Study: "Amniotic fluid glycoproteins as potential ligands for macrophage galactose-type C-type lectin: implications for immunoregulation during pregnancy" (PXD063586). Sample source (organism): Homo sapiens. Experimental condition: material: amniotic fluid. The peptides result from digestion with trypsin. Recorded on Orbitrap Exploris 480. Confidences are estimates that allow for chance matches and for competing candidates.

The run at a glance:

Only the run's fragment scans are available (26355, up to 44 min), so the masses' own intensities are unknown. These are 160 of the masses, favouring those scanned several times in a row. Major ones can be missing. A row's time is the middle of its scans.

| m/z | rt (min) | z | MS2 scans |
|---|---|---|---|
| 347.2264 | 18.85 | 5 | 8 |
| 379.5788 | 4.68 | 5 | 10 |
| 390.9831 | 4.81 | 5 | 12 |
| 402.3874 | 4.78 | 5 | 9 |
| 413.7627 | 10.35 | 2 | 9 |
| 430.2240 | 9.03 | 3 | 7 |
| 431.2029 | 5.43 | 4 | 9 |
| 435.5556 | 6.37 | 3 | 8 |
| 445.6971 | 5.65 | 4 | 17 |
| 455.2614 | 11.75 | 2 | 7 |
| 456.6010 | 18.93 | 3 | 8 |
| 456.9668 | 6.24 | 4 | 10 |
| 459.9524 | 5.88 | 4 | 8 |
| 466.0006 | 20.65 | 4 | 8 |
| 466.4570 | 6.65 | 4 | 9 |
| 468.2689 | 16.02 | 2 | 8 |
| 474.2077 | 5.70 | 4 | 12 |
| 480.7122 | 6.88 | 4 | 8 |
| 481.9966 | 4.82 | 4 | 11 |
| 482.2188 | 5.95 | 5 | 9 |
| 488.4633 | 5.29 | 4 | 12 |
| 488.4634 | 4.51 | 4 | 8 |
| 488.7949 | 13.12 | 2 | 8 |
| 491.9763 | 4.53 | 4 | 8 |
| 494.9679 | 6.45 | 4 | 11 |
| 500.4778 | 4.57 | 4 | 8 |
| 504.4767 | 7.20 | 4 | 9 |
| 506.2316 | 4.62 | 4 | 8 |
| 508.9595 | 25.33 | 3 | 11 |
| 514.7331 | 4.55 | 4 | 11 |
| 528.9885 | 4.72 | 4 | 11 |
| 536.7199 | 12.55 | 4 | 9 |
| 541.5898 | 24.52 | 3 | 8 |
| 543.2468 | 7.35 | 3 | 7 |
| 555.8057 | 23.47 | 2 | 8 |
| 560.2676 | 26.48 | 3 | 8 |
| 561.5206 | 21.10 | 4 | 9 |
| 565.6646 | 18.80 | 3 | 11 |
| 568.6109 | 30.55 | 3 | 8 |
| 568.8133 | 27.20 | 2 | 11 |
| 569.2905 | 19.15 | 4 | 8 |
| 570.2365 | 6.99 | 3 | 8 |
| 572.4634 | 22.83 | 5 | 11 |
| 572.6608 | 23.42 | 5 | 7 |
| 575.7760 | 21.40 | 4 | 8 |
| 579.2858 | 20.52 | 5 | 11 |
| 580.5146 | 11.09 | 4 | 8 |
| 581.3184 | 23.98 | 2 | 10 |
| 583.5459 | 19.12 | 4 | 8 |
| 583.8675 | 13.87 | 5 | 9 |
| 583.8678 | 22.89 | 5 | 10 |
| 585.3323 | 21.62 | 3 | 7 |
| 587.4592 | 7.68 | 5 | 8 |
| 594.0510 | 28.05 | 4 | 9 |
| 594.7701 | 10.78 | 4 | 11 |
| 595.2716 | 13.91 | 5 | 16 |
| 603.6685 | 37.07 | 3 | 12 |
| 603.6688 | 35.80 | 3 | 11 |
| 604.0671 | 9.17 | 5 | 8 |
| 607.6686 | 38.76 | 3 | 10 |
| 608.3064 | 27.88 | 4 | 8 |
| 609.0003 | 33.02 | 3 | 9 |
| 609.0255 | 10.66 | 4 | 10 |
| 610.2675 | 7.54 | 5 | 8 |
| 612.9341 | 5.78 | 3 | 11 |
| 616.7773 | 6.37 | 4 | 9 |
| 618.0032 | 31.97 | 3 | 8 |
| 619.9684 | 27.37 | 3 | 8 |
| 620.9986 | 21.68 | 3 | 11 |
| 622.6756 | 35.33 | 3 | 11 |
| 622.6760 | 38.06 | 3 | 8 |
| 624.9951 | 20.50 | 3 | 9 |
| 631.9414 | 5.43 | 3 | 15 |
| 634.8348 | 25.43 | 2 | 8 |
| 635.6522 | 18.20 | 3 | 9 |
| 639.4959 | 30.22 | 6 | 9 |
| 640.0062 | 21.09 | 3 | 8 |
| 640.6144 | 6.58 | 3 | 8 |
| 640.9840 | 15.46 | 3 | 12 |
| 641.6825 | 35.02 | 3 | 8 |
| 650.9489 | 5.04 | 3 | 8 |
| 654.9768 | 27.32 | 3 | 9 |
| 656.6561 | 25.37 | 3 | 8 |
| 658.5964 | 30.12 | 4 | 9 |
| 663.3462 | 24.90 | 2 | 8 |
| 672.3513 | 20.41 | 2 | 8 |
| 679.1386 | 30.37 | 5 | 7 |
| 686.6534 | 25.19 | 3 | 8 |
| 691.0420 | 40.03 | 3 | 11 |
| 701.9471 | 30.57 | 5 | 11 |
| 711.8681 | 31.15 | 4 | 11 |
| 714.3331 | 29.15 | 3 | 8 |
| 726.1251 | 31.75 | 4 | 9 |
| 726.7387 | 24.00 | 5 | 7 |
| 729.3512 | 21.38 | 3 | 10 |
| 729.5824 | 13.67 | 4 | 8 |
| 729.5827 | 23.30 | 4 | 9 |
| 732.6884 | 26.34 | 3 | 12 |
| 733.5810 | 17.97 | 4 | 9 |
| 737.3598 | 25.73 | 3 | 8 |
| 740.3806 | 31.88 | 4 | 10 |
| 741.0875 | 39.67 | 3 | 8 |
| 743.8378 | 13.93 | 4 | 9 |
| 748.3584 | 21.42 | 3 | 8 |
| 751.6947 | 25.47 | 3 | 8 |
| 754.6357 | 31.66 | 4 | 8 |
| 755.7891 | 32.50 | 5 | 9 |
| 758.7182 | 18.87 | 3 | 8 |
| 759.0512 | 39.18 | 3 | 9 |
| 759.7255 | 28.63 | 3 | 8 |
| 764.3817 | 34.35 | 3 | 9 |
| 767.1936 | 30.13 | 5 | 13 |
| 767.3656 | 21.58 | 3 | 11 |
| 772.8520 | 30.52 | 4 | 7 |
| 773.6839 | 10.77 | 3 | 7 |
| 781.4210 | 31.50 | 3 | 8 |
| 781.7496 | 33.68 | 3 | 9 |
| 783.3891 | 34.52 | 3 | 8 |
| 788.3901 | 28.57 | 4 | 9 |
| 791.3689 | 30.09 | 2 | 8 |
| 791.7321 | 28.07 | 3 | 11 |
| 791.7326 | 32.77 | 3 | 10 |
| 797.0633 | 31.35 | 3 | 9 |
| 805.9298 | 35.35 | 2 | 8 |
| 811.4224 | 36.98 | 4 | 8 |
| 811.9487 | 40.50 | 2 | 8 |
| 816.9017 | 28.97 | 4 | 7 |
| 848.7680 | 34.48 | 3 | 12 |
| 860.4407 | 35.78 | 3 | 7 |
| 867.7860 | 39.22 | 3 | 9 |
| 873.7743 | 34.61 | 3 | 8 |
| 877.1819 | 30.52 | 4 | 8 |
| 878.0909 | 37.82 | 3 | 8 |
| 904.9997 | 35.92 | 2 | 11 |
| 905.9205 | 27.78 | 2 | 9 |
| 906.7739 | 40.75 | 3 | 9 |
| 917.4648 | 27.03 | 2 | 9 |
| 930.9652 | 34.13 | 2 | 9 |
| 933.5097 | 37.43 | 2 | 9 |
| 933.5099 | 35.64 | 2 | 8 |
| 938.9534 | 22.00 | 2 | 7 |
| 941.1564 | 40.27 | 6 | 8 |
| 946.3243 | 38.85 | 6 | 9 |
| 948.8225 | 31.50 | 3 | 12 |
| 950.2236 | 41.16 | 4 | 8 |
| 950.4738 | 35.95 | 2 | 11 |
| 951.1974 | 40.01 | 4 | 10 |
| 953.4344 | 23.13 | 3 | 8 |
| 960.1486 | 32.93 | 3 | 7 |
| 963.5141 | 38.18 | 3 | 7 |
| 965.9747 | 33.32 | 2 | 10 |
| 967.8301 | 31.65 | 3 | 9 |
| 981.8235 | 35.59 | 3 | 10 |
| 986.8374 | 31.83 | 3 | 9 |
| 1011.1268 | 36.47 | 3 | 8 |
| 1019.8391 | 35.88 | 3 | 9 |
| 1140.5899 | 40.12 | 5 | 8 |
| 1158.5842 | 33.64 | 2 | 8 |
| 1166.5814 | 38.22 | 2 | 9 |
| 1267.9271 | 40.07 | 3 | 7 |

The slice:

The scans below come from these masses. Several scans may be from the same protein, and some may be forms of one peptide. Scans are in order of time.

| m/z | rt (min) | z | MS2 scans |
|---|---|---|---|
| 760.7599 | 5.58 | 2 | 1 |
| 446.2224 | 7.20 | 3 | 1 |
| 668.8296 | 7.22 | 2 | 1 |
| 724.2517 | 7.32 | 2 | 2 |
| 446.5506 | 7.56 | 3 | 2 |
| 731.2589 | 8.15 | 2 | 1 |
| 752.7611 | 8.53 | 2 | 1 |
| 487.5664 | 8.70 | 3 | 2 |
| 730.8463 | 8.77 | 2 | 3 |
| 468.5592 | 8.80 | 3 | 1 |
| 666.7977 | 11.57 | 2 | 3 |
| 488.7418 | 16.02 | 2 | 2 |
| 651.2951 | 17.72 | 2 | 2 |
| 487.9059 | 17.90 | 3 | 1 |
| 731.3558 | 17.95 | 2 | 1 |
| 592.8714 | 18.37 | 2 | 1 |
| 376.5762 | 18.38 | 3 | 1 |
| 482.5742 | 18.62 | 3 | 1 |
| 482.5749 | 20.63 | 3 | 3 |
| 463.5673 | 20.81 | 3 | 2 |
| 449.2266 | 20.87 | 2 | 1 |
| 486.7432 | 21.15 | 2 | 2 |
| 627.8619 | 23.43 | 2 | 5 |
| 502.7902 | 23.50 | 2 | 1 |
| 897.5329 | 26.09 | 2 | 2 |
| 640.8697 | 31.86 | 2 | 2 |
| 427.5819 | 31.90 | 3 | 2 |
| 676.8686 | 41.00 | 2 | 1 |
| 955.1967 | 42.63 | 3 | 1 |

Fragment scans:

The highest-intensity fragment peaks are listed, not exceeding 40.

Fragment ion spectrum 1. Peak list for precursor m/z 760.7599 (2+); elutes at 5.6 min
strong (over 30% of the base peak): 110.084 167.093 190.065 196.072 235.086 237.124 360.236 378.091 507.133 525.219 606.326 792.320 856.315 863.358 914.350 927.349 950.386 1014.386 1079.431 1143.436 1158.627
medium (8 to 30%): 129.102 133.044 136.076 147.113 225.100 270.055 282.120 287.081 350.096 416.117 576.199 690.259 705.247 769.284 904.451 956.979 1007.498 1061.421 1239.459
Fragment assignments:
| m/z | ion |
|---|---|
| 147.113 | y1 |
| 525.219 | y4 |
| 769.284 | y6 |
| 856.315 | y7 |
| 927.349 | y8 |
| 1014.386 | y9 |
| 1143.436 | y10 |
| 378.091 | b2 |
| 507.133 | b3 |
| 129.102 | y1-H2O |
| 792.320 | y7-CH4SO |
| 863.358 | y8-CH4SO |
| 950.386 | y9-CH4SO |
| 1079.431 | y10-CH4SO |
| 1239.459 | y11-CH4SO |
| 190.065 | a1 |
| 350.096 | a2 |
| 133.044 | imm. C(cam) |
Best match: (cam)-C(cam)C(cam)ESASEDC(cam)M(ox)AK (90%)

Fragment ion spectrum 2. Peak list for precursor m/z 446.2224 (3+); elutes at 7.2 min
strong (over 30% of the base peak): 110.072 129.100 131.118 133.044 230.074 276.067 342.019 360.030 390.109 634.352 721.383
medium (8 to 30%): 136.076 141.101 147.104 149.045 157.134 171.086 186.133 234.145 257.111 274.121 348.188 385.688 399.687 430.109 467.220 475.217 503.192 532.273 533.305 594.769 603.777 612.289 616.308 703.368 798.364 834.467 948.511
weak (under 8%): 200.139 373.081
Fragment assignments:
| m/z | ion |
|---|---|
| 234.145 | y2 |
| 348.188 | y3 |
| 533.305 | y4 |
| 634.352 | y5 |
| 721.383 | y6 |
| 834.467 | y7 |
| 948.511 | y8 |
| 532.273 | y9++ |
| 612.289 | y10++ |
| 274.121 | b2 |
| 503.192 | b4 |
| 703.368 | y6-H2O |
| 603.777 | y10-NH3++ |
| 390.109 | int(C(cam)DN) |
| 133.044 | imm. C(cam) |
Best match: LC(cam)DNLSTK(cam)NSK (90%)

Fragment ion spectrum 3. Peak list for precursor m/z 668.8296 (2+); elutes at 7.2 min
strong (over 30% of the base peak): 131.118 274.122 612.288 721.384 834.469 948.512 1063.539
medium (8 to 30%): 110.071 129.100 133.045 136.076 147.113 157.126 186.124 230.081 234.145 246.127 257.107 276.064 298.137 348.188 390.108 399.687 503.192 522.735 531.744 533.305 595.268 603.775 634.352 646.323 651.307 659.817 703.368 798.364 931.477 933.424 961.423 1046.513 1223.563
The same neutral mass as scan 2, in a different charge state and at about the same time. The peaks in common include scan 2's y2, y3, y4, y5, y6, y7, y8 and y10++.
Fragment assignments:
| m/z | ion |
|---|---|
| 147.113 | y1 |
| 234.145 | y2 |
| 348.188 | y3 |
| 533.305 | y4 |
| 634.352 | y5 |
| 721.384 | y6 |
| 834.469 | y7 |
| 948.512 | y8 |
| 1063.539 | y9 |
| 1223.563 | y10 |
| 612.288 | y10++ |
| 274.122 | b2 |
| 503.192 | b4 |
| 703.368 | y6-H2O |
| 931.477 | y8-NH3 |
| 1046.513 | y9-NH3 |
| 603.775 | y10-NH3++ |
| 246.127 | a2 |
| 276.064 | int(C(cam)D) |
| 390.108 | int(C(cam)DN) |
Best match: LC(cam)DNLSTK(cam)NSK (90%)

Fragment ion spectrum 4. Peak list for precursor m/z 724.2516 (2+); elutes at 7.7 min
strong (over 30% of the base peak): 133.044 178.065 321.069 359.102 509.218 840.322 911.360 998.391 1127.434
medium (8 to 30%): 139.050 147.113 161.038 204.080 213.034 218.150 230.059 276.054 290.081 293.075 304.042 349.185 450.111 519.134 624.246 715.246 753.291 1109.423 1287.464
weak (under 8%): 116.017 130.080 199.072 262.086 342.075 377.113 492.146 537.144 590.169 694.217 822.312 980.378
Fragment assignments:
| m/z | ion |
|---|---|
| 147.113 | y1 |
| 218.150 | y2 |
| 509.218 | y4 |
| 624.246 | y5 |
| 753.291 | y6 |
| 840.322 | y7 |
| 911.360 | y8 |
| 998.391 | y9 |
| 1127.434 | y10 |
| 1287.464 | y11 |
| 321.069 | b2 |
| 450.111 | b3 |
| 537.144 | b4 |
| 822.312 | y7-H2O |
| 980.378 | y9-H2O |
| 1109.423 | y10-H2O |
| 519.134 | b4-H2O |
| 590.169 | b5-H2O |
| 133.044 | a1 |
| 293.075 | a2 |
| 715.246 | precursor-H2O++ |
| 262.086 | int(C(cam)E-CO) |
| 290.081 | int(C(cam)E) |
| 359.102 | int(C(cam)ES-H2O) |
| 377.113 | int(C(cam)ES) |
Best match: C(cam)C(cam)ESASEDC(cam)MAK (99%)

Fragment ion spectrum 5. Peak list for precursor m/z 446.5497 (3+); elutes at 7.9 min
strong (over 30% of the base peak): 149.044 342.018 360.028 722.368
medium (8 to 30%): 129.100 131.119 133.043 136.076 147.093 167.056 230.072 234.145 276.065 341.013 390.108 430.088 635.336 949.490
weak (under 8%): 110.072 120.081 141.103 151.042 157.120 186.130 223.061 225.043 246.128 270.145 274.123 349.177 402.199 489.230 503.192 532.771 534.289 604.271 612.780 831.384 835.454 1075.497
Relative to scan 2, this peptide measures about 0.98 Da heavier. Recurring here: scan 2's b2, b4 and y2. Shifted by that mass: scan 2's y4 to 534.289, y5 to 635.336, y6 to 722.368, y7 to 835.454, y8 to 949.490.
Fragment assignments:
| m/z | ion |
|---|---|
| 234.145 | y2 |
| 534.289 | y4 |
| 635.336 | y5 |
| 722.368 | y6 |
| 835.454 | y7 |
| 949.490 | y8 |
| 612.780 | y10++ |
| 274.123 | b2 |
| 503.192 | b4 |
| 604.271 | y10-NH3++ |
| 246.128 | a2 |
| 390.108 | int(C(cam)DN) |
| 402.199 | int(TK(cm)N) |
| 489.230 | int(STK(cm)N) |
| 133.043 | imm. C(cam) |
Best match: LC(cam)DNLSTK(cm)NSK (75%)

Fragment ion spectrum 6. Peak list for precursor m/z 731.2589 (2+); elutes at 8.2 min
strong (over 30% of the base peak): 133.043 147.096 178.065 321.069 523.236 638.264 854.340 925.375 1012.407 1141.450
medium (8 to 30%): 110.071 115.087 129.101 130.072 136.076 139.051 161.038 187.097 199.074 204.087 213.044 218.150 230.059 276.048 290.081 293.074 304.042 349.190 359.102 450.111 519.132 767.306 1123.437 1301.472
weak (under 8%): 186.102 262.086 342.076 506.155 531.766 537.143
Relative to scan 4, this peptide measures about 14.01 Da heavier. Shared peaks include scan 4's b2, b3, b4 and y2. Shifted by that mass: scan 4's y4 to 523.236, y5 to 638.264, y6 to 767.306, y7 to 854.340, y8 to 925.375.
Fragment assignments:
| m/z | ion |
|---|---|
| 218.150 | y2 |
| 349.190 | y3 |
| 523.236 | y4 |
| 638.264 | y5 |
| 767.306 | y6 |
| 854.340 | y7 |
| 925.375 | y8 |
| 1012.407 | y9 |
| 1141.450 | y10 |
| 1301.472 | y11 |
| 321.069 | b2 |
| 450.111 | b3 |
| 537.143 | b4 |
| 129.101 | y1-H2O |
| 1123.437 | y10-H2O |
| 519.132 | b4-H2O |
| 133.043 | a1 |
| 293.074 | a2 |
| 262.086 | int(C(cam)E-CO) |
| 290.081 | int(C(cam)E) |
| 506.155 | int(SEDC(pam)) |
Best match: C(cam)C(cam)ESASEDC(pam)MAK (90%)

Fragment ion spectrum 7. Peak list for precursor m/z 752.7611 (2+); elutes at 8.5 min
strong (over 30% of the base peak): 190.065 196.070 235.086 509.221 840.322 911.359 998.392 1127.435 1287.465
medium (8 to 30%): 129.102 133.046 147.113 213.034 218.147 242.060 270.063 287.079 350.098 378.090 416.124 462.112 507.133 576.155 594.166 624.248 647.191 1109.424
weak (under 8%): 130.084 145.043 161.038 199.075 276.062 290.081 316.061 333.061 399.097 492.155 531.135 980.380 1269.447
Compared with scan 4, the neutral mass is about 57.02 Da heavier. Shared peaks include scan 4's y2, y4, y5, y7, y8, y9, y10 and y11. Shifted by that mass: that scan's b2 to 378.090, b3 to 507.133, b4 to 594.166.
Fragment assignments:
| m/z | ion |
|---|---|
| 147.113 | y1 |
| 218.147 | y2 |
| 509.221 | y4 |
| 624.248 | y5 |
| 840.322 | y7 |
| 911.359 | y8 |
| 998.392 | y9 |
| 1127.435 | y10 |
| 1287.465 | y11 |
| 378.090 | b2 |
| 507.133 | b3 |
| 594.166 | b4 |
| 129.102 | y1-H2O |
| 980.380 | y9-H2O |
| 1109.424 | y10-H2O |
| 1269.447 | y11-H2O |
| 576.155 | b4-H2O |
| 647.191 | b5-H2O |
| 190.065 | a1 |
| 350.098 | a2 |
| 290.081 | int(C(cam)E) |
Best match: (cam)-C(cam)C(cam)ESASEDC(cam)MAK (90%)

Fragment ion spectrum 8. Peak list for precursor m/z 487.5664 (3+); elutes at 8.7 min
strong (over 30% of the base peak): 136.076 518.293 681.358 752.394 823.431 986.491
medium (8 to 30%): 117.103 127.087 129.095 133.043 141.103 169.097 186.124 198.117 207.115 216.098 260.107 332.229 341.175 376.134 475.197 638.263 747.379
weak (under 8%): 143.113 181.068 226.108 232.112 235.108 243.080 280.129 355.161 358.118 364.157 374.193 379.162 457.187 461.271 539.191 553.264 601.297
Fragment assignments:
| m/z | ion |
|---|---|
| 332.229 | y2 |
| 461.271 | y3 |
| 518.293 | y4 |
| 681.358 | y5 |
| 752.394 | y6 |
| 823.431 | y7 |
| 986.491 | y8 |
| 601.297 | y10++ |
| 260.107 | b2 |
| 475.197 | b4 |
| 638.263 | b5 |
| 186.124 | y1-H2O |
| 457.187 | b4-H2O |
| 232.112 | a2 |
| 216.098 | int(SQ) |
| 235.108 | int(YA) |
| 379.162 | int(SQY) |
| 539.191 | int(C(cam)SQY) |
| 133.043 | imm. C(cam) |
| 136.076 | imm. Y |
Best match: VC(cam)SQYAAYGEKK(cam) (60%) / VC(cam)SQYAAYGEK(cam)K (10%)
The peaks do not settle the modification site.

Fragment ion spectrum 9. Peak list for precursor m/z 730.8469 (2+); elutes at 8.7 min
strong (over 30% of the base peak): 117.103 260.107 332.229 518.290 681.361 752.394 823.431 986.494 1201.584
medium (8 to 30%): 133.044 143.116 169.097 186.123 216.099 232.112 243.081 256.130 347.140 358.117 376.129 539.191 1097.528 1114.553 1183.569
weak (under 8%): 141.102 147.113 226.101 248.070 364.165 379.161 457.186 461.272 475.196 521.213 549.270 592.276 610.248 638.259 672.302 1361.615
Fragment assignments:
| m/z | ion |
|---|---|
| 147.113 | y1 |
| 332.229 | y2 |
| 461.272 | y3 |
| 518.290 | y4 |
| 681.361 | y5 |
| 752.394 | y6 |
| 823.431 | y7 |
| 986.494 | y8 |
| 1114.553 | y9 |
| 1201.584 | y10 |
| 1361.615 | y11 |
| 260.107 | b2 |
| 347.140 | b3 |
| 475.196 | b4 |
| 638.259 | b5 |
| 1097.528 | y9-NH3 |
| 549.270 | y9-NH3++ |
| 1183.569 | y10-H2O |
| 672.302 | y11-H2O++ |
| 457.186 | b4-H2O |
| 232.112 | a2 |
| 216.099 | int(SQ) |
| 248.070 | int(C(cam)S) |
| 358.117 | int(C(cam)SQ-H2O) |
| 376.129 | int(C(cam)SQ) |
| 379.161 | int(SQY) |
| 539.191 | int(C(cam)SQY) |
| 133.044 | imm. C(cam) |
Best match: VC(cam)SQYAAYGEK(cam)K (70%) / VC(cam)SQYAAYGEKK(cam) (5%)
The peaks do not settle the modification site.

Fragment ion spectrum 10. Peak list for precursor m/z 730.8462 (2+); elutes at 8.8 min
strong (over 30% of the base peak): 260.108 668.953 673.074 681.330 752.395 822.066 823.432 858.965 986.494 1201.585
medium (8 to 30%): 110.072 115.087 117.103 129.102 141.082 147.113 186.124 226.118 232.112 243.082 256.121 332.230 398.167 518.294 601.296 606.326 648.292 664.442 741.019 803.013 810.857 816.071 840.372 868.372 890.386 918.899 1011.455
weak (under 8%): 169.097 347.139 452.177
Fragment assignments:
| m/z | ion |
|---|---|
| 147.113 | y1 |
| 332.230 | y2 |
| 518.294 | y4 |
| 752.395 | y6 |
| 823.432 | y7 |
| 986.494 | y8 |
| 1201.585 | y10 |
| 601.296 | y10++ |
| 260.108 | b2 |
| 347.139 | b3 |
| 129.102 | y1-H2O |
| 232.112 | a2 |
Best match: VC(cam)SQYAAYGEK(cam)K (75%)

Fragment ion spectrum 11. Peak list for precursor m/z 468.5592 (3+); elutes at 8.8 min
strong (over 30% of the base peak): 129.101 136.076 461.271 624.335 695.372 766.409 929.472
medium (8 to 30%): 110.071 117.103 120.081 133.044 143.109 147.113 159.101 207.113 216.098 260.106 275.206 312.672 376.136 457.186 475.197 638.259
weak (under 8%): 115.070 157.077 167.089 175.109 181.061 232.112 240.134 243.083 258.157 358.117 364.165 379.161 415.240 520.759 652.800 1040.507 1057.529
Fragment assignments:
| m/z | ion |
|---|---|
| 147.113 | y1 |
| 275.206 | y2 |
| 461.271 | y4 |
| 624.335 | y5 |
| 312.672 | y5++ |
| 695.372 | y6 |
| 766.409 | y7 |
| 929.472 | y8 |
| 1057.529 | y9 |
| 652.800 | y11++ |
| 260.106 | b2 |
| 475.197 | b4 |
| 638.259 | b5 |
| 129.101 | y1-H2O |
| 1040.507 | y9-NH3 |
| 520.759 | y9-NH3++ |
| 457.186 | b4-H2O |
| 232.112 | a2 |
| 216.098 | int(SQ) |
| 379.161 | int(SQY) |
| 133.044 | imm. C(cam) |
| 136.076 | imm. Y |
Best match: VC(cam)SQYAAYGEKK (99%)

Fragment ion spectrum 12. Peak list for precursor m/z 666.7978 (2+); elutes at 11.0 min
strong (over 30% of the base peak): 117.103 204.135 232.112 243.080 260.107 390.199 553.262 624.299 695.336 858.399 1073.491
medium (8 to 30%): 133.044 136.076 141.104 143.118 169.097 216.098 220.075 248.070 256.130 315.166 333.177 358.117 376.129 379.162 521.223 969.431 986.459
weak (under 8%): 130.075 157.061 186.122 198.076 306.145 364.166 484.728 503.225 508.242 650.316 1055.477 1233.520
Relative to scan 11, this peptide measures about 71.07 Da lighter. Shared peaks include that scan's b2. Shifted by that mass: that scan's y2 to 204.135 (y1 here), y4 to 390.199 (y3 here), y5 to 553.262 (y4 here), y6 to 624.299 (y5 here), y7 to 695.336 (y6 here).
Fragment assignments:
| m/z | ion |
|---|---|
| 204.135 | y1 |
| 333.177 | y2 |
| 390.199 | y3 |
| 553.262 | y4 |
| 624.299 | y5 |
| 695.336 | y6 |
| 858.399 | y7 |
| 986.459 | y8 |
| 1073.491 | y9 |
| 1233.520 | y10 |
| 260.107 | b2 |
| 186.122 | y1-H2O |
| 315.166 | y2-H2O |
| 969.431 | y8-NH3 |
| 484.728 | y8-H2O++ |
| 1055.477 | y9-H2O |
| 232.112 | a2 |
| 216.098 | int(SQ) |
| 220.075 | int(C(cam)S-CO) |
| 248.070 | int(C(cam)S) |
| 306.145 | int(YAA) |
| 358.117 | int(C(cam)SQ-H2O) |
| 376.129 | int(C(cam)SQ) |
| 379.162 | int(SQY) |
| 133.044 | imm. C(cam) |
| 136.076 | imm. Y |
Best match: VC(cam)SQYAAYGEK(cam) (75%)

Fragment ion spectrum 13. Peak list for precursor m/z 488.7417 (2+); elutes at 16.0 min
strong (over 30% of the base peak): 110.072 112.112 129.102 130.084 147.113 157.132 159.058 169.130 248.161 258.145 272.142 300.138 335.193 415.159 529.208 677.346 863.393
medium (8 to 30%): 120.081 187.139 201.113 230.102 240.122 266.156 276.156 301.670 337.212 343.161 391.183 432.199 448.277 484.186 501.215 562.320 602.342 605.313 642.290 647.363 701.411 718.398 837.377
Fragment assignments:
| m/z | ion |
|---|---|
| 147.113 | y1 |
| 248.161 | y2 |
| 335.193 | y3 |
| 448.277 | y4 |
| 562.320 | y5 |
| 677.346 | y6 |
| 837.377 | y7 |
| 300.138 | b2 |
| 529.208 | b4 |
| 642.290 | b5 |
| 129.102 | y1-H2O |
| 130.084 | y1-NH3 |
| 112.112 | a1 |
| 272.142 | a2 |
| 501.215 | a4 |
| 343.161 | int(DNL) |
Best match: (+26)-LC(cam)DNLSTK (90%)

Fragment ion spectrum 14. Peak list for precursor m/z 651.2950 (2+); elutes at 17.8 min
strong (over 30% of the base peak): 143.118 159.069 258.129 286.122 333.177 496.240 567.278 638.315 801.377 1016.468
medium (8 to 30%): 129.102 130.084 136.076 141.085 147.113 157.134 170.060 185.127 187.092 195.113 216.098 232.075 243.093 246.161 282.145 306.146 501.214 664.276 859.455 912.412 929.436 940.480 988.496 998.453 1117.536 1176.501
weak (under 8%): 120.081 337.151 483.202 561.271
Fragment assignments:
| m/z | ion |
|---|---|
| 147.113 | y1 |
| 333.177 | y3 |
| 496.240 | y4 |
| 567.278 | y5 |
| 638.315 | y6 |
| 801.377 | y7 |
| 929.436 | y8 |
| 1016.468 | y9 |
| 1176.501 | y10 |
| 286.122 | b2 |
| 501.214 | b4 |
| 664.276 | b5 |
| 129.102 | y1-H2O |
| 130.084 | y1-NH3 |
| 912.412 | y8-NH3 |
| 998.453 | y9-H2O |
| 483.202 | b4-H2O |
| 258.129 | a2 |
| 216.098 | int(SQ) |
| 306.146 | int(YAA) |
| 136.076 | imm. Y |
Best match: (+26)-VC(cam)SQYAAYGEK (90%)

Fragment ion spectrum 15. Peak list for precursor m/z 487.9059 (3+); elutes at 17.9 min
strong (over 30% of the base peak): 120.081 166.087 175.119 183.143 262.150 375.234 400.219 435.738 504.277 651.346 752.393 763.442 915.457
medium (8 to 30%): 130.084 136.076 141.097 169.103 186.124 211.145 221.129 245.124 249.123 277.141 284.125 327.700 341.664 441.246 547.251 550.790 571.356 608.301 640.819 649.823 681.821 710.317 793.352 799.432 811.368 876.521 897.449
Fragment assignments:
| m/z | ion |
|---|---|
| 175.119 | y1 |
| 262.150 | y2 |
| 375.234 | y3 |
| 504.277 | y4 |
| 651.346 | y5 |
| 752.393 | y6 |
| 915.457 | y7 |
| 550.790 | y8++ |
| 608.301 | y9++ |
| 681.821 | y10++ |
| 547.251 | b4 |
| 710.317 | b5 |
| 811.368 | b6 |
| 245.124 | y2-NH3 |
| 897.449 | y7-H2O |
| 649.823 | y10-CH4SO++ |
| 793.352 | b6-H2O |
| 221.129 | int(TF-CO) |
| 249.123 | int(TF) |
| 120.081 | imm. F |
| 136.076 | imm. Y |
Best match: VM(ox)DK(cam)YTFELSR (70%)

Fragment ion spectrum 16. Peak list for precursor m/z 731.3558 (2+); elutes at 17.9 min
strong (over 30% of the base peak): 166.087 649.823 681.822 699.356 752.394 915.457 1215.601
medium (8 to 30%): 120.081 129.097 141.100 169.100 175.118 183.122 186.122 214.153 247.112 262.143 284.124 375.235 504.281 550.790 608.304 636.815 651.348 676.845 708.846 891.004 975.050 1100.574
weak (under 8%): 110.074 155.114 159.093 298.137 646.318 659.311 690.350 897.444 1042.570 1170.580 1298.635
Fragment assignments:
| m/z | ion |
|---|---|
| 175.118 | y1 |
| 375.235 | y3 |
| 504.281 | y4 |
| 651.348 | y5 |
| 752.394 | y6 |
| 915.457 | y7 |
| 1100.574 | y8 |
| 550.790 | y8++ |
| 1215.601 | y9 |
| 608.304 | y9++ |
| 681.822 | y10++ |
| 247.112 | b2 |
| 897.444 | y7-H2O |
| 1298.635 | y10-CH4SO |
| 649.823 | y10-CH4SO++ |
| 298.137 | b3-CH4SO |
| 646.318 | b5-CH4SO |
| 699.356 | precursor-CH4SO++ |
| 120.081 | imm. F |
Best match: VM(ox)DK(cam)YTFELSR (90%)

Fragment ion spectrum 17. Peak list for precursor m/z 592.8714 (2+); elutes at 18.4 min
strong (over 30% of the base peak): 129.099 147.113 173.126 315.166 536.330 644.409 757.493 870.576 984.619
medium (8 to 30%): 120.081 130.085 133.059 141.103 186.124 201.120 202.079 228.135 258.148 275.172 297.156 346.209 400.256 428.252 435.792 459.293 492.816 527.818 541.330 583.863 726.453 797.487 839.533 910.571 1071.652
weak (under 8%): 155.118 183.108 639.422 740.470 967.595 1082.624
Fragment assignments:
| m/z | ion |
|---|---|
| 147.113 | y1 |
| 275.172 | y2 |
| 346.209 | y3 |
| 459.293 | y4 |
| 644.409 | y5 |
| 757.493 | y6 |
| 870.576 | y7 |
| 435.792 | y7++ |
| 984.619 | y8 |
| 492.816 | y8++ |
| 1071.652 | y9 |
| 536.330 | y9++ |
| 315.166 | b3 |
| 428.252 | b4 |
| 541.330 | b5 |
| 726.453 | b6 |
| 839.533 | b7 |
| 910.571 | b8 |
| 130.085 | y1-NH3 |
| 258.148 | y2-NH3 |
| 740.470 | y6-NH3 |
| 967.595 | y8-NH3 |
| 527.818 | y9-NH3++ |
| 297.156 | b3-H2O |
| 173.126 | a2 |
| 400.256 | a4 |
| 583.863 | precursor-H2O++ |
| 228.135 | int(NL) |
Best match: LSNLIK(cam)LAQK (90%)

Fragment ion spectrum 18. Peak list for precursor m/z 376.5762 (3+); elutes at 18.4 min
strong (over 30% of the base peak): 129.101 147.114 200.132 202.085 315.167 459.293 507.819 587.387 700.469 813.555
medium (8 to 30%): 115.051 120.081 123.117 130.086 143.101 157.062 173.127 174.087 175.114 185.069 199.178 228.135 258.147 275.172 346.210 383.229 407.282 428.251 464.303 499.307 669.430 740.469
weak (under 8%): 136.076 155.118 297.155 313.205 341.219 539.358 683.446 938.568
Relative to scan 17, the neutral mass is about 57.02 Da lighter. The peaks in common include scan 17's b3, b4, y1, y2, y3 and y4. Shifted by that mass, divided by the ion's charge: that scan's b6 to 669.430, y5 to 587.387, y6 to 700.469, y7 to 813.555, y7++ to 407.282.
Fragment assignments:
| m/z | ion |
|---|---|
| 147.114 | y1 |
| 275.172 | y2 |
| 346.210 | y3 |
| 459.293 | y4 |
| 587.387 | y5 |
| 700.469 | y6 |
| 813.555 | y7 |
| 407.282 | y7++ |
| 464.303 | y8++ |
| 507.819 | y9++ |
| 315.167 | b3 |
| 428.251 | b4 |
| 669.430 | b6 |
| 129.101 | y1-H2O |
| 130.086 | y1-NH3 |
| 258.147 | y2-NH3 |
| 683.446 | y6-NH3 |
| 499.307 | y9-NH3++ |
| 297.155 | b3-H2O |
| 173.127 | a2 |
| 228.135 | int(NL) |
| 341.219 | int(NLI) |
Best match: LSNLIKLAQK (99%)

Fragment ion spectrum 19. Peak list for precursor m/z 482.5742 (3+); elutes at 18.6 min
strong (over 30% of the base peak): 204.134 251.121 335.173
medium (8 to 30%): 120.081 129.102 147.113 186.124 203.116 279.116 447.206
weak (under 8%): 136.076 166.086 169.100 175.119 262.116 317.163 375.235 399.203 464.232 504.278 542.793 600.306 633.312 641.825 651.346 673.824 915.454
Fragment assignments:
| m/z | ion |
|---|---|
| 175.119 | y1 |
| 375.235 | y3 |
| 504.278 | y4 |
| 651.346 | y5 |
| 915.454 | y7 |
| 673.824 | y10++ |
| 120.081 | imm. F |
| 136.076 | imm. Y |
Best match: VMDK(cam)YTFELSR (30%) / VMD(cam)KYTFELSR (5%)
The peaks do not settle the modification site.

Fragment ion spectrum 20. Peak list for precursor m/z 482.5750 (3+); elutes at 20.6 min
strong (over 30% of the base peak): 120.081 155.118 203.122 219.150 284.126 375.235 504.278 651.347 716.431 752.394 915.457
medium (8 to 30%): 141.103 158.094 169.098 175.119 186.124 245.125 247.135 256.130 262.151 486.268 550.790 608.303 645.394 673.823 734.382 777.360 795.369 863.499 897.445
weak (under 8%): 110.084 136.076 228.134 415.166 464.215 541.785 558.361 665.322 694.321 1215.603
Compared with scan 16, this peptide measures about 15.99 Da lighter. Recurring here: that scan's y3, y4, y5, y6, y7, y8++, y9 and y9++. Shifted by that mass, divided by the ion's charge: that scan's y10++ to 673.823.
Fragment assignments:
| m/z | ion |
|---|---|
| 175.119 | y1 |
| 262.151 | y2 |
| 375.235 | y3 |
| 504.278 | y4 |
| 651.347 | y5 |
| 752.394 | y6 |
| 915.457 | y7 |
| 550.790 | y8++ |
| 1215.603 | y9 |
| 608.303 | y9++ |
| 673.823 | y10++ |
| 694.321 | b5 |
| 795.369 | b6 |
| 158.094 | y1-NH3 |
| 245.125 | y2-NH3 |
| 486.268 | y4-H2O |
| 734.382 | y6-H2O |
| 897.445 | y7-H2O |
| 541.785 | y8-H2O++ |
| 777.360 | b6-H2O |
| 203.122 | a2 |
| 464.215 | int(DK(cam)Y) |
| 120.081 | imm. F |
| 136.076 | imm. Y |
Best match: VMDK(cam)YTFELSR (90%)

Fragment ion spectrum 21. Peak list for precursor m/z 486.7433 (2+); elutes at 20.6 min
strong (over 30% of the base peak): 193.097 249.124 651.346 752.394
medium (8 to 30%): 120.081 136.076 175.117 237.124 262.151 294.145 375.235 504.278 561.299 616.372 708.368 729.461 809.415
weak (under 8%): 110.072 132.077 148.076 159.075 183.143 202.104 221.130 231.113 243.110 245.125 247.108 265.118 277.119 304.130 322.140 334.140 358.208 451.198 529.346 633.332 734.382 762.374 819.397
Against scan 20, the neutral mass is about 473.23 Da lighter. Recurring here: scan 20's y1, y2, y3, y4, y5 and y6. Shifted by that mass: scan 20's b6 to 322.140 (b2 here).
Fragment assignments:
| m/z | ion |
|---|---|
| 175.117 | y1 |
| 262.151 | y2 |
| 375.235 | y3 |
| 504.278 | y4 |
| 651.346 | y5 |
| 752.394 | y6 |
| 322.140 | b2 |
| 245.125 | y2-NH3 |
| 358.208 | y3-NH3 |
| 633.332 | y5-H2O |
| 734.382 | y6-H2O |
| 304.130 | b2-H2O |
| 451.198 | b3-H2O |
| 193.097 | a1 |
| 294.145 | a2 |
| 221.130 | int(TF-CO) |
| 231.113 | int(TF-H2O) |
| 249.124 | int(TF) |
| 277.119 | int(FE) |
| 120.081 | imm. F |
| 136.076 | imm. Y |
Best match: (cam)-YTFELSR (75%)

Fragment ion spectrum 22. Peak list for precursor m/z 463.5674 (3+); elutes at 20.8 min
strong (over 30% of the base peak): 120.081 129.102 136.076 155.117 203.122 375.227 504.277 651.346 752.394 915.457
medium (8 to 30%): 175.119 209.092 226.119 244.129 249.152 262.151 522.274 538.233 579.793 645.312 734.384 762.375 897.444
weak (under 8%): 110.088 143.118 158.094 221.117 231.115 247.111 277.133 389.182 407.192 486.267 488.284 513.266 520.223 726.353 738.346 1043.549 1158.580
Compared with scan 20, this peptide measures about 57.02 Da lighter. Recurring here: that scan's y1, y2, y4, y5, y6 and y7. Moved by the same mass, divided by the ion's charge: scan 20's b6 to 738.346, y8++ to 522.274, y9 to 1158.580, y9++ to 579.793, y10++ to 645.312.
Fragment assignments:
| m/z | ion |
|---|---|
| 175.119 | y1 |
| 262.151 | y2 |
| 504.277 | y4 |
| 651.346 | y5 |
| 752.394 | y6 |
| 915.457 | y7 |
| 1043.549 | y8 |
| 522.274 | y8++ |
| 1158.580 | y9 |
| 579.793 | y9++ |
| 645.312 | y10++ |
| 231.115 | b2 |
| 738.346 | b6 |
| 158.094 | y1-NH3 |
| 486.267 | y4-H2O |
| 244.129 | y4-NH3++ |
| 734.384 | y6-H2O |
| 897.444 | y7-H2O |
| 203.122 | a2 |
| 407.192 | int(DKY) |
| 538.233 | int(MDKY) |
| 120.081 | imm. F |
| 136.076 | imm. Y |
Best match: VMDKYTFELSR (99%)

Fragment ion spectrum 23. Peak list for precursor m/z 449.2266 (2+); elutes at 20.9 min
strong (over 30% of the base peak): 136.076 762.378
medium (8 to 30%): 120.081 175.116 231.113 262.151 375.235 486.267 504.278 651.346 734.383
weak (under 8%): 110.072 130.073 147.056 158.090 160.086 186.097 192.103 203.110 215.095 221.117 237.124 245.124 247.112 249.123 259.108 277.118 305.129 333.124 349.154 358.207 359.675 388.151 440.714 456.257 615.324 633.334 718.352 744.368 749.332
Relative to scan 22, the neutral mass is about 491.24 Da lighter. The peaks in common include that scan's y2, y4 and y5.
Fragment assignments:
| m/z | ion |
|---|---|
| 262.151 | y2 |
| 375.235 | y3 |
| 504.278 | y4 |
| 651.346 | y5 |
| 734.383 | y6 |
| 158.090 | y1-NH3 |
| 245.124 | y2-NH3 |
| 358.207 | y3-NH3 |
| 486.267 | y4-H2O |
| 633.334 | y5-H2O |
| 440.714 | precursor-NH3++ |
| 231.113 | int(T(-h2o)F) |
| 249.123 | int(FE-CO) |
| 259.108 | int(FE-H2O) |
| 277.118 | int(FE) |
| 120.081 | imm. F |
| 136.076 | imm. Y |
Best match: YT(-h2o)FELSR (90%)

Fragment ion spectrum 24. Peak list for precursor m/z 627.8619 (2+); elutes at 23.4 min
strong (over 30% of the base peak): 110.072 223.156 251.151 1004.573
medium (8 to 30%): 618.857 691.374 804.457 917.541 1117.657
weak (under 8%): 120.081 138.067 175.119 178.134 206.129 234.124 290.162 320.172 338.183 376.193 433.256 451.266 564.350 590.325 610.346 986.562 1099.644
Fragment assignments:
| m/z | ion |
|---|---|
| 175.119 | y1 |
| 376.193 | y3 |
| 590.325 | y5 |
| 691.374 | y6 |
| 804.457 | y7 |
| 917.541 | y8 |
| 1004.573 | y9 |
| 1117.657 | y10 |
| 251.151 | b2 |
| 338.183 | b3 |
| 451.266 | b4 |
| 564.350 | b5 |
| 986.562 | y9-H2O |
| 1099.644 | y10-H2O |
| 320.172 | b3-H2O |
| 433.256 | b4-H2O |
| 223.156 | a2 |
| 618.857 | precursor-H2O++ |
| 110.072 | imm. H |
Best match: HLSLLTTLSNR (99%)

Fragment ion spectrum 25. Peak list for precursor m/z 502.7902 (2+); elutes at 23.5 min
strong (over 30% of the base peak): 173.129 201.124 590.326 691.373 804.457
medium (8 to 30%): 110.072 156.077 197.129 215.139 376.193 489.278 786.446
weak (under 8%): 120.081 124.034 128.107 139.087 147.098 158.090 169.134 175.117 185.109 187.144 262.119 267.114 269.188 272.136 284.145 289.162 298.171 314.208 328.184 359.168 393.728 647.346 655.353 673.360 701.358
Relative to scan 24, this peptide measures about 250.14 Da lighter. Shared peaks include that scan's y1, y3, y5, y6 and y7. Moved by the same mass: that scan's b4 to 201.124 (b2 here), b5 to 314.208 (b3 here).
Fragment assignments:
| m/z | ion |
|---|---|
| 175.117 | y1 |
| 289.162 | y2 |
| 376.193 | y3 |
| 489.278 | y4 |
| 590.326 | y5 |
| 691.373 | y6 |
| 804.457 | y7 |
| 201.124 | b2 |
| 314.208 | b3 |
| 158.090 | y1-NH3 |
| 272.136 | y2-NH3 |
| 359.168 | y3-NH3 |
| 673.360 | y6-H2O |
| 786.446 | y7-H2O |
| 393.728 | y7-H2O++ |
| 173.129 | a2 |
| 187.144 | int(LT-CO) |
| 197.129 | int(LT-H2O) |
| 215.139 | int(LT) |
Best match: SLLTTLSNR (99%)

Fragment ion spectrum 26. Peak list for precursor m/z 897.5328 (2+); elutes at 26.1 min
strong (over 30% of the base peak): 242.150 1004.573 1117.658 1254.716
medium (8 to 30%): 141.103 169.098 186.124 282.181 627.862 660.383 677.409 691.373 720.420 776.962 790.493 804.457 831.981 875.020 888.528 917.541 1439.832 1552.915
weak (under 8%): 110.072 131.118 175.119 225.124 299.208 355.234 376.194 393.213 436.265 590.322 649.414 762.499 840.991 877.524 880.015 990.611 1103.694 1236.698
Relative to scan 24, this peptide measures about 539.34 Da heavier. The peaks in common include that scan's y1, y3, y5, y6, y7, y8, y9 and y10. Moved by the same mass: that scan's b2 to 790.493 (b6 here), b3 to 877.524 (b7 here), b4 to 990.611 (b8 here), b5 to 1103.694 (b9 here).
Fragment assignments:
| m/z | ion |
|---|---|
| 175.119 | y1 |
| 376.194 | y3 |
| 590.322 | y5 |
| 691.373 | y6 |
| 804.457 | y7 |
| 917.541 | y8 |
| 1004.573 | y9 |
| 1117.658 | y10 |
| 1254.716 | y11 |
| 627.862 | y11++ |
| 1439.832 | y12 |
| 720.420 | y12++ |
| 1552.915 | y13 |
| 776.962 | y13++ |
| 840.991 | y14++ |
| 242.150 | b2 |
| 355.234 | b3 |
| 677.409 | b5 |
| 790.493 | b6 |
| 877.524 | b7 |
| 990.611 | b8 |
| 1103.694 | b9 |
| 1236.698 | y11-H2O |
| 831.981 | y14-H2O++ |
| 225.124 | b2-NH3 |
| 660.383 | b5-NH3 |
| 649.414 | a5 |
| 762.499 | a6 |
| 888.528 | precursor-H2O++ |
| 299.208 | int(LK(cam)) |
| 436.265 | int(LK(cam)H) |
| 110.072 | imm. H |
Best match: LQLK(cam)HLSLLTTLSNR (90%)

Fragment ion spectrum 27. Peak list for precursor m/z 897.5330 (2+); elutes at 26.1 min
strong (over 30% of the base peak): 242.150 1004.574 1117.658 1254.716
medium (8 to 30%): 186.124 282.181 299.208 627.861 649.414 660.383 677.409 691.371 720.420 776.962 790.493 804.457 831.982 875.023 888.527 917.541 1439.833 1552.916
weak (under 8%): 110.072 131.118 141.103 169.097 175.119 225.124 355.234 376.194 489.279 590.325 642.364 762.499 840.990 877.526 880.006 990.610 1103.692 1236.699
Same precursor as scan 26 and at about the same time. Recurring here: scan 26's y10, y11, y11++, y12, y12++, y13, y13++ and y14++.
Fragment assignments:
| m/z | ion |
|---|---|
| 175.119 | y1 |
| 376.194 | y3 |
| 489.279 | y4 |
| 590.325 | y5 |
| 691.371 | y6 |
| 804.457 | y7 |
| 917.541 | y8 |
| 1004.574 | y9 |
| 1117.658 | y10 |
| 1254.716 | y11 |
| 627.861 | y11++ |
| 1439.833 | y12 |
| 720.420 | y12++ |
| 1552.916 | y13 |
| 776.962 | y13++ |
| 840.990 | y14++ |
| 242.150 | b2 |
| 355.234 | b3 |
| 677.409 | b5 |
| 790.493 | b6 |
| 877.526 | b7 |
| 990.610 | b8 |
| 1103.692 | b9 |
| 1236.699 | y11-H2O |
| 831.982 | y14-H2O++ |
| 225.124 | b2-NH3 |
| 660.383 | b5-NH3 |
| 649.414 | a5 |
| 762.499 | a6 |
| 888.527 | precursor-H2O++ |
| 299.208 | int(LK(cam)) |
| 110.072 | imm. H |
Best match: LQLK(cam)HLSLLTTLSNR (90%)

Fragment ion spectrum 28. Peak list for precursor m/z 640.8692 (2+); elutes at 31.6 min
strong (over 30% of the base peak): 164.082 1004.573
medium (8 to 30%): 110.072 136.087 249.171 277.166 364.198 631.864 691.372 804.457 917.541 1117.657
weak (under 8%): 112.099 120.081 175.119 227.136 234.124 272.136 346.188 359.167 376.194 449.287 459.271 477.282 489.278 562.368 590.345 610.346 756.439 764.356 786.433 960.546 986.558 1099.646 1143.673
Relative to scan 24, the neutral mass is about 26.01 Da heavier. The peaks in common include that scan's y1, y3, y6, y7, y8, y9 and y10. Moved by the same mass: scan 24's b2 to 277.166, b3 to 364.198, b4 to 477.282.
Fragment assignments:
| m/z | ion |
|---|---|
| 175.119 | y1 |
| 376.194 | y3 |
| 489.278 | y4 |
| 691.372 | y6 |
| 346.188 | y6++ |
| 804.457 | y7 |
| 917.541 | y8 |
| 459.271 | y8++ |
| 1004.573 | y9 |
| 1117.657 | y10 |
| 164.082 | b1 |
| 277.166 | b2 |
| 364.198 | b3 |
| 477.282 | b4 |
| 272.136 | y2-NH3 |
| 359.167 | y3-NH3 |
| 986.558 | y9-H2O |
| 1099.646 | y10-H2O |
| 136.087 | a1 |
| 249.171 | a2 |
| 449.287 | a4 |
| 631.864 | precursor-H2O++ |
| 110.072 | imm. H |
Best match: (+26)-HLSLLTTLSNR (85%)

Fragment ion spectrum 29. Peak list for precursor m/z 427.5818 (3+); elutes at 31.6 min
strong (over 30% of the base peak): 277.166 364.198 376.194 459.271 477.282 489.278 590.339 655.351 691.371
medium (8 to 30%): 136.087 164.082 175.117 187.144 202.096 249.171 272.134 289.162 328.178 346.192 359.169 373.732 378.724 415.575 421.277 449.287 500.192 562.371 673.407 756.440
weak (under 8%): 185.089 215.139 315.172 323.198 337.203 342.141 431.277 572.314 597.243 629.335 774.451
Same neutral mass as scan 28, in a different charge state and at about the same time. The peaks in common include scan 28's b3, b4, y1, y3, y4, y6, y6++ and y8++.
Fragment assignments:
| m/z | ion |
|---|---|
| 175.117 | y1 |
| 289.162 | y2 |
| 376.194 | y3 |
| 489.278 | y4 |
| 691.371 | y6 |
| 346.192 | y6++ |
| 459.271 | y8++ |
| 164.082 | b1 |
| 277.166 | b2 |
| 364.198 | b3 |
| 477.282 | b4 |
| 272.134 | y2-NH3 |
| 359.169 | y3-NH3 |
| 572.314 | y5-H2O |
| 673.407 | b6-H2O |
| 337.203 | b6-H2O++ |
| 774.451 | b7-H2O |
| 136.087 | a1 |
| 249.171 | a2 |
| 449.287 | a4 |
| 187.144 | int(LT-CO) |
| 215.139 | int(LT) |
Best match: (+26)-HLSLLTTLSNR (80%)

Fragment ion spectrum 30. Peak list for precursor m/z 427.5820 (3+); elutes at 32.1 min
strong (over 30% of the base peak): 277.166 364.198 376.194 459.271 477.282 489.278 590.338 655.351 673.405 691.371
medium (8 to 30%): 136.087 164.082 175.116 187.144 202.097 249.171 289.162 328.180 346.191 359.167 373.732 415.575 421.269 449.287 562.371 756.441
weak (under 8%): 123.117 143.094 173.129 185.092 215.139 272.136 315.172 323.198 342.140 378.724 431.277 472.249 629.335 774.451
The same neutral mass as scan 28, at another charge. Recurring here: scan 28's b3, b4, y1, y3, y4, y6, y6++ and y8++.
Fragment assignments:
| m/z | ion |
|---|---|
| 175.116 | y1 |
| 289.162 | y2 |
| 376.194 | y3 |
| 489.278 | y4 |
| 691.371 | y6 |
| 346.191 | y6++ |
| 459.271 | y8++ |
| 164.082 | b1 |
| 277.166 | b2 |
| 364.198 | b3 |
| 477.282 | b4 |
| 272.136 | y2-NH3 |
| 359.167 | y3-NH3 |
| 472.249 | y4-NH3 |
| 673.405 | b6-H2O |
| 774.451 | b7-H2O |
| 136.087 | a1 |
| 249.171 | a2 |
| 449.287 | a4 |
| 187.144 | int(LT-CO) |
| 215.139 | int(LT) |
Best match: (+26)-HLSLLTTLSNR (80%)

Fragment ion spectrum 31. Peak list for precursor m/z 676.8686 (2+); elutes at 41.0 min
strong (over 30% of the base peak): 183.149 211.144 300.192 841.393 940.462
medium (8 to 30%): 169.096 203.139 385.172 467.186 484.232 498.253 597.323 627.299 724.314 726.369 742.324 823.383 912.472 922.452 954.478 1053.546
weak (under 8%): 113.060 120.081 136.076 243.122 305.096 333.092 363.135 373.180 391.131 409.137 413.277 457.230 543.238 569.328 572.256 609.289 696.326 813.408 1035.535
Fragment assignments:
| m/z | ion |
|---|---|
| 203.139 | y2 |
| 300.192 | y3 |
| 413.277 | y4 |
| 597.323 | b6 |
| 726.369 | b7 |
| 841.393 | b8 |
| 940.462 | b9 |
| 1053.546 | b10 |
| 823.383 | b8-H2O |
| 922.452 | b9-H2O |
| 1035.535 | b10-H2O |
| 569.328 | a6 |
| 912.472 | a9 |
| 183.149 | int(LP-CO) |
| 211.144 | int(LP) |
| 385.172 | int(PTAD) |
| 457.230 | int(LEDV) |
| 498.253 | int(PTADL) |
| 627.299 | int(PTADLE) |
Best match: VPTADLEDVLPLA (99%)

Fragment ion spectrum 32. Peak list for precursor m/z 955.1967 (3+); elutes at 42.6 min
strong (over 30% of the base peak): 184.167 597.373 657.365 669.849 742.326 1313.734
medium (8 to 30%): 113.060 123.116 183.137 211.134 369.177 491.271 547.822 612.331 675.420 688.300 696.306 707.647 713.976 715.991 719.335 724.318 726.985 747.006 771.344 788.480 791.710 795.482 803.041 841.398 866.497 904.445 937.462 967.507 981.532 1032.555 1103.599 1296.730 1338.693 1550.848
Fragment assignments:
| m/z | ion |
|---|---|
| 788.480 | y7 |
| 1032.555 | y9 |
| 1103.599 | y10 |
| 1313.734 | y12 |
| 657.365 | y12++ |
| 597.373 | b5 |
| 795.482 | b7 |
| 866.497 | b8 |
| 981.532 | b9 |
| 491.271 | b9++ |
| 547.822 | b10++ |
| 612.331 | b11++ |
| 1338.693 | b12 |
| 669.849 | b12++ |
| 1550.848 | b14 |
| 1296.730 | y12-NH3 |
Best match: LAQK(cam)VPTADLEDVLPLAEDITNILSK (20%) / (cam)-LAQKVPTADLEDVLPLAEDITNILSK (15%)
The peaks do not settle the modification site.

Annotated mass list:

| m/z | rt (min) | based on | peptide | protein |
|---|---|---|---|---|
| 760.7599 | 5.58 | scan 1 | (cam)-C(cam)C(cam)ESASEDC(cam)M(ox)AK | GC |
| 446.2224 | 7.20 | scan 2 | LC(cam)DNLSTK(cam)NSK | GC |
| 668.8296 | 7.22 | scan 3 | LC(cam)DNLSTK(cam)NSK | GC |
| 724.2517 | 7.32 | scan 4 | C(cam)C(cam)ESASEDC(cam)MAK | GC |
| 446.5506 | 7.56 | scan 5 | LC(cam)DNLSTK(cm)NSK (uncertain) | GC, if the peptide is right |
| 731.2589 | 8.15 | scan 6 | C(cam)C(cam)ESASEDC(pam)MAK | GC |
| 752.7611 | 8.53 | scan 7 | (cam)-C(cam)C(cam)ESASEDC(cam)MAK | GC |
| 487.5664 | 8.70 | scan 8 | VC(cam)SQYAAYGEKK(cam) (uncertain) | GC, if the peptide is right |
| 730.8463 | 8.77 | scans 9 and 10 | VC(cam)SQYAAYGEK(cam)K (uncertain) | GC, if the peptide is right |
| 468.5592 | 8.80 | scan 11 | VC(cam)SQYAAYGEKK | GC |
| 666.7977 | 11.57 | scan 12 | VC(cam)SQYAAYGEK(cam) (uncertain) | GC, if the peptide is right |
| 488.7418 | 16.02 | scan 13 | (+26)-LC(cam)DNLSTK | GC |
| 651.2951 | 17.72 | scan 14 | (+26)-VC(cam)SQYAAYGEK | GC |
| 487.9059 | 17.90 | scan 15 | VM(ox)DK(cam)YTFELSR (uncertain) | GC, if the peptide is right |
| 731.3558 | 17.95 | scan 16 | VM(ox)DK(cam)YTFELSR | GC |
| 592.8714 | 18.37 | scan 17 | LSNLIK(cam)LAQK | GC |
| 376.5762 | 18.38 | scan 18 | LSNLIKLAQK | GC |
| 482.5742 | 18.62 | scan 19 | VMDK(cam)YTFELSR (only a guess) | GC, if the peptide is right |
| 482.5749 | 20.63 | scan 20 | VMDK(cam)YTFELSR | GC |
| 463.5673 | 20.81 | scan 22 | VMDKYTFELSR | GC |
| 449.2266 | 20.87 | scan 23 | YT(-h2o)FELSR | GC |
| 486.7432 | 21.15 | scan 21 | (cam)-YTFELSR (uncertain) | GC, if the peptide is right |
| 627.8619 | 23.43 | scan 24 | HLSLLTTLSNR | GC |
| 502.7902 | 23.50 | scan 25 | SLLTTLSNR | GC |
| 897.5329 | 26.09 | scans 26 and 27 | LQLK(cam)HLSLLTTLSNR | GC |
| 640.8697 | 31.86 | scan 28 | (+26)-HLSLLTTLSNR | GC |
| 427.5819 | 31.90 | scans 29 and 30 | (+26)-HLSLLTTLSNR (uncertain) | GC, if the peptide is right |
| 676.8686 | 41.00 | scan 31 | VPTADLEDVLPLA | GC |
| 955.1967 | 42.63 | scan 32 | LAQK(cam)VPTADLEDVLPLAEDITNILSK (only a guess) | GC, if the peptide is right |

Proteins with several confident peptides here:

- Scans 1, 2, 3, 4, 6, 7, 11, 13, 14, 16, 17, 18, 20, 22, 23, 24, 25, 26, 27, 28 and 31: 12 peptides of Vitamin D-binding protein (GC, P02774). These scans cover residues 204-230, 233-255, 265-276, 285-295 and 342-352 of its 474 residues. Scans 5, 8, 9, 10, 12, 15, 19, 21, 29, 30 and 32 may belong here too.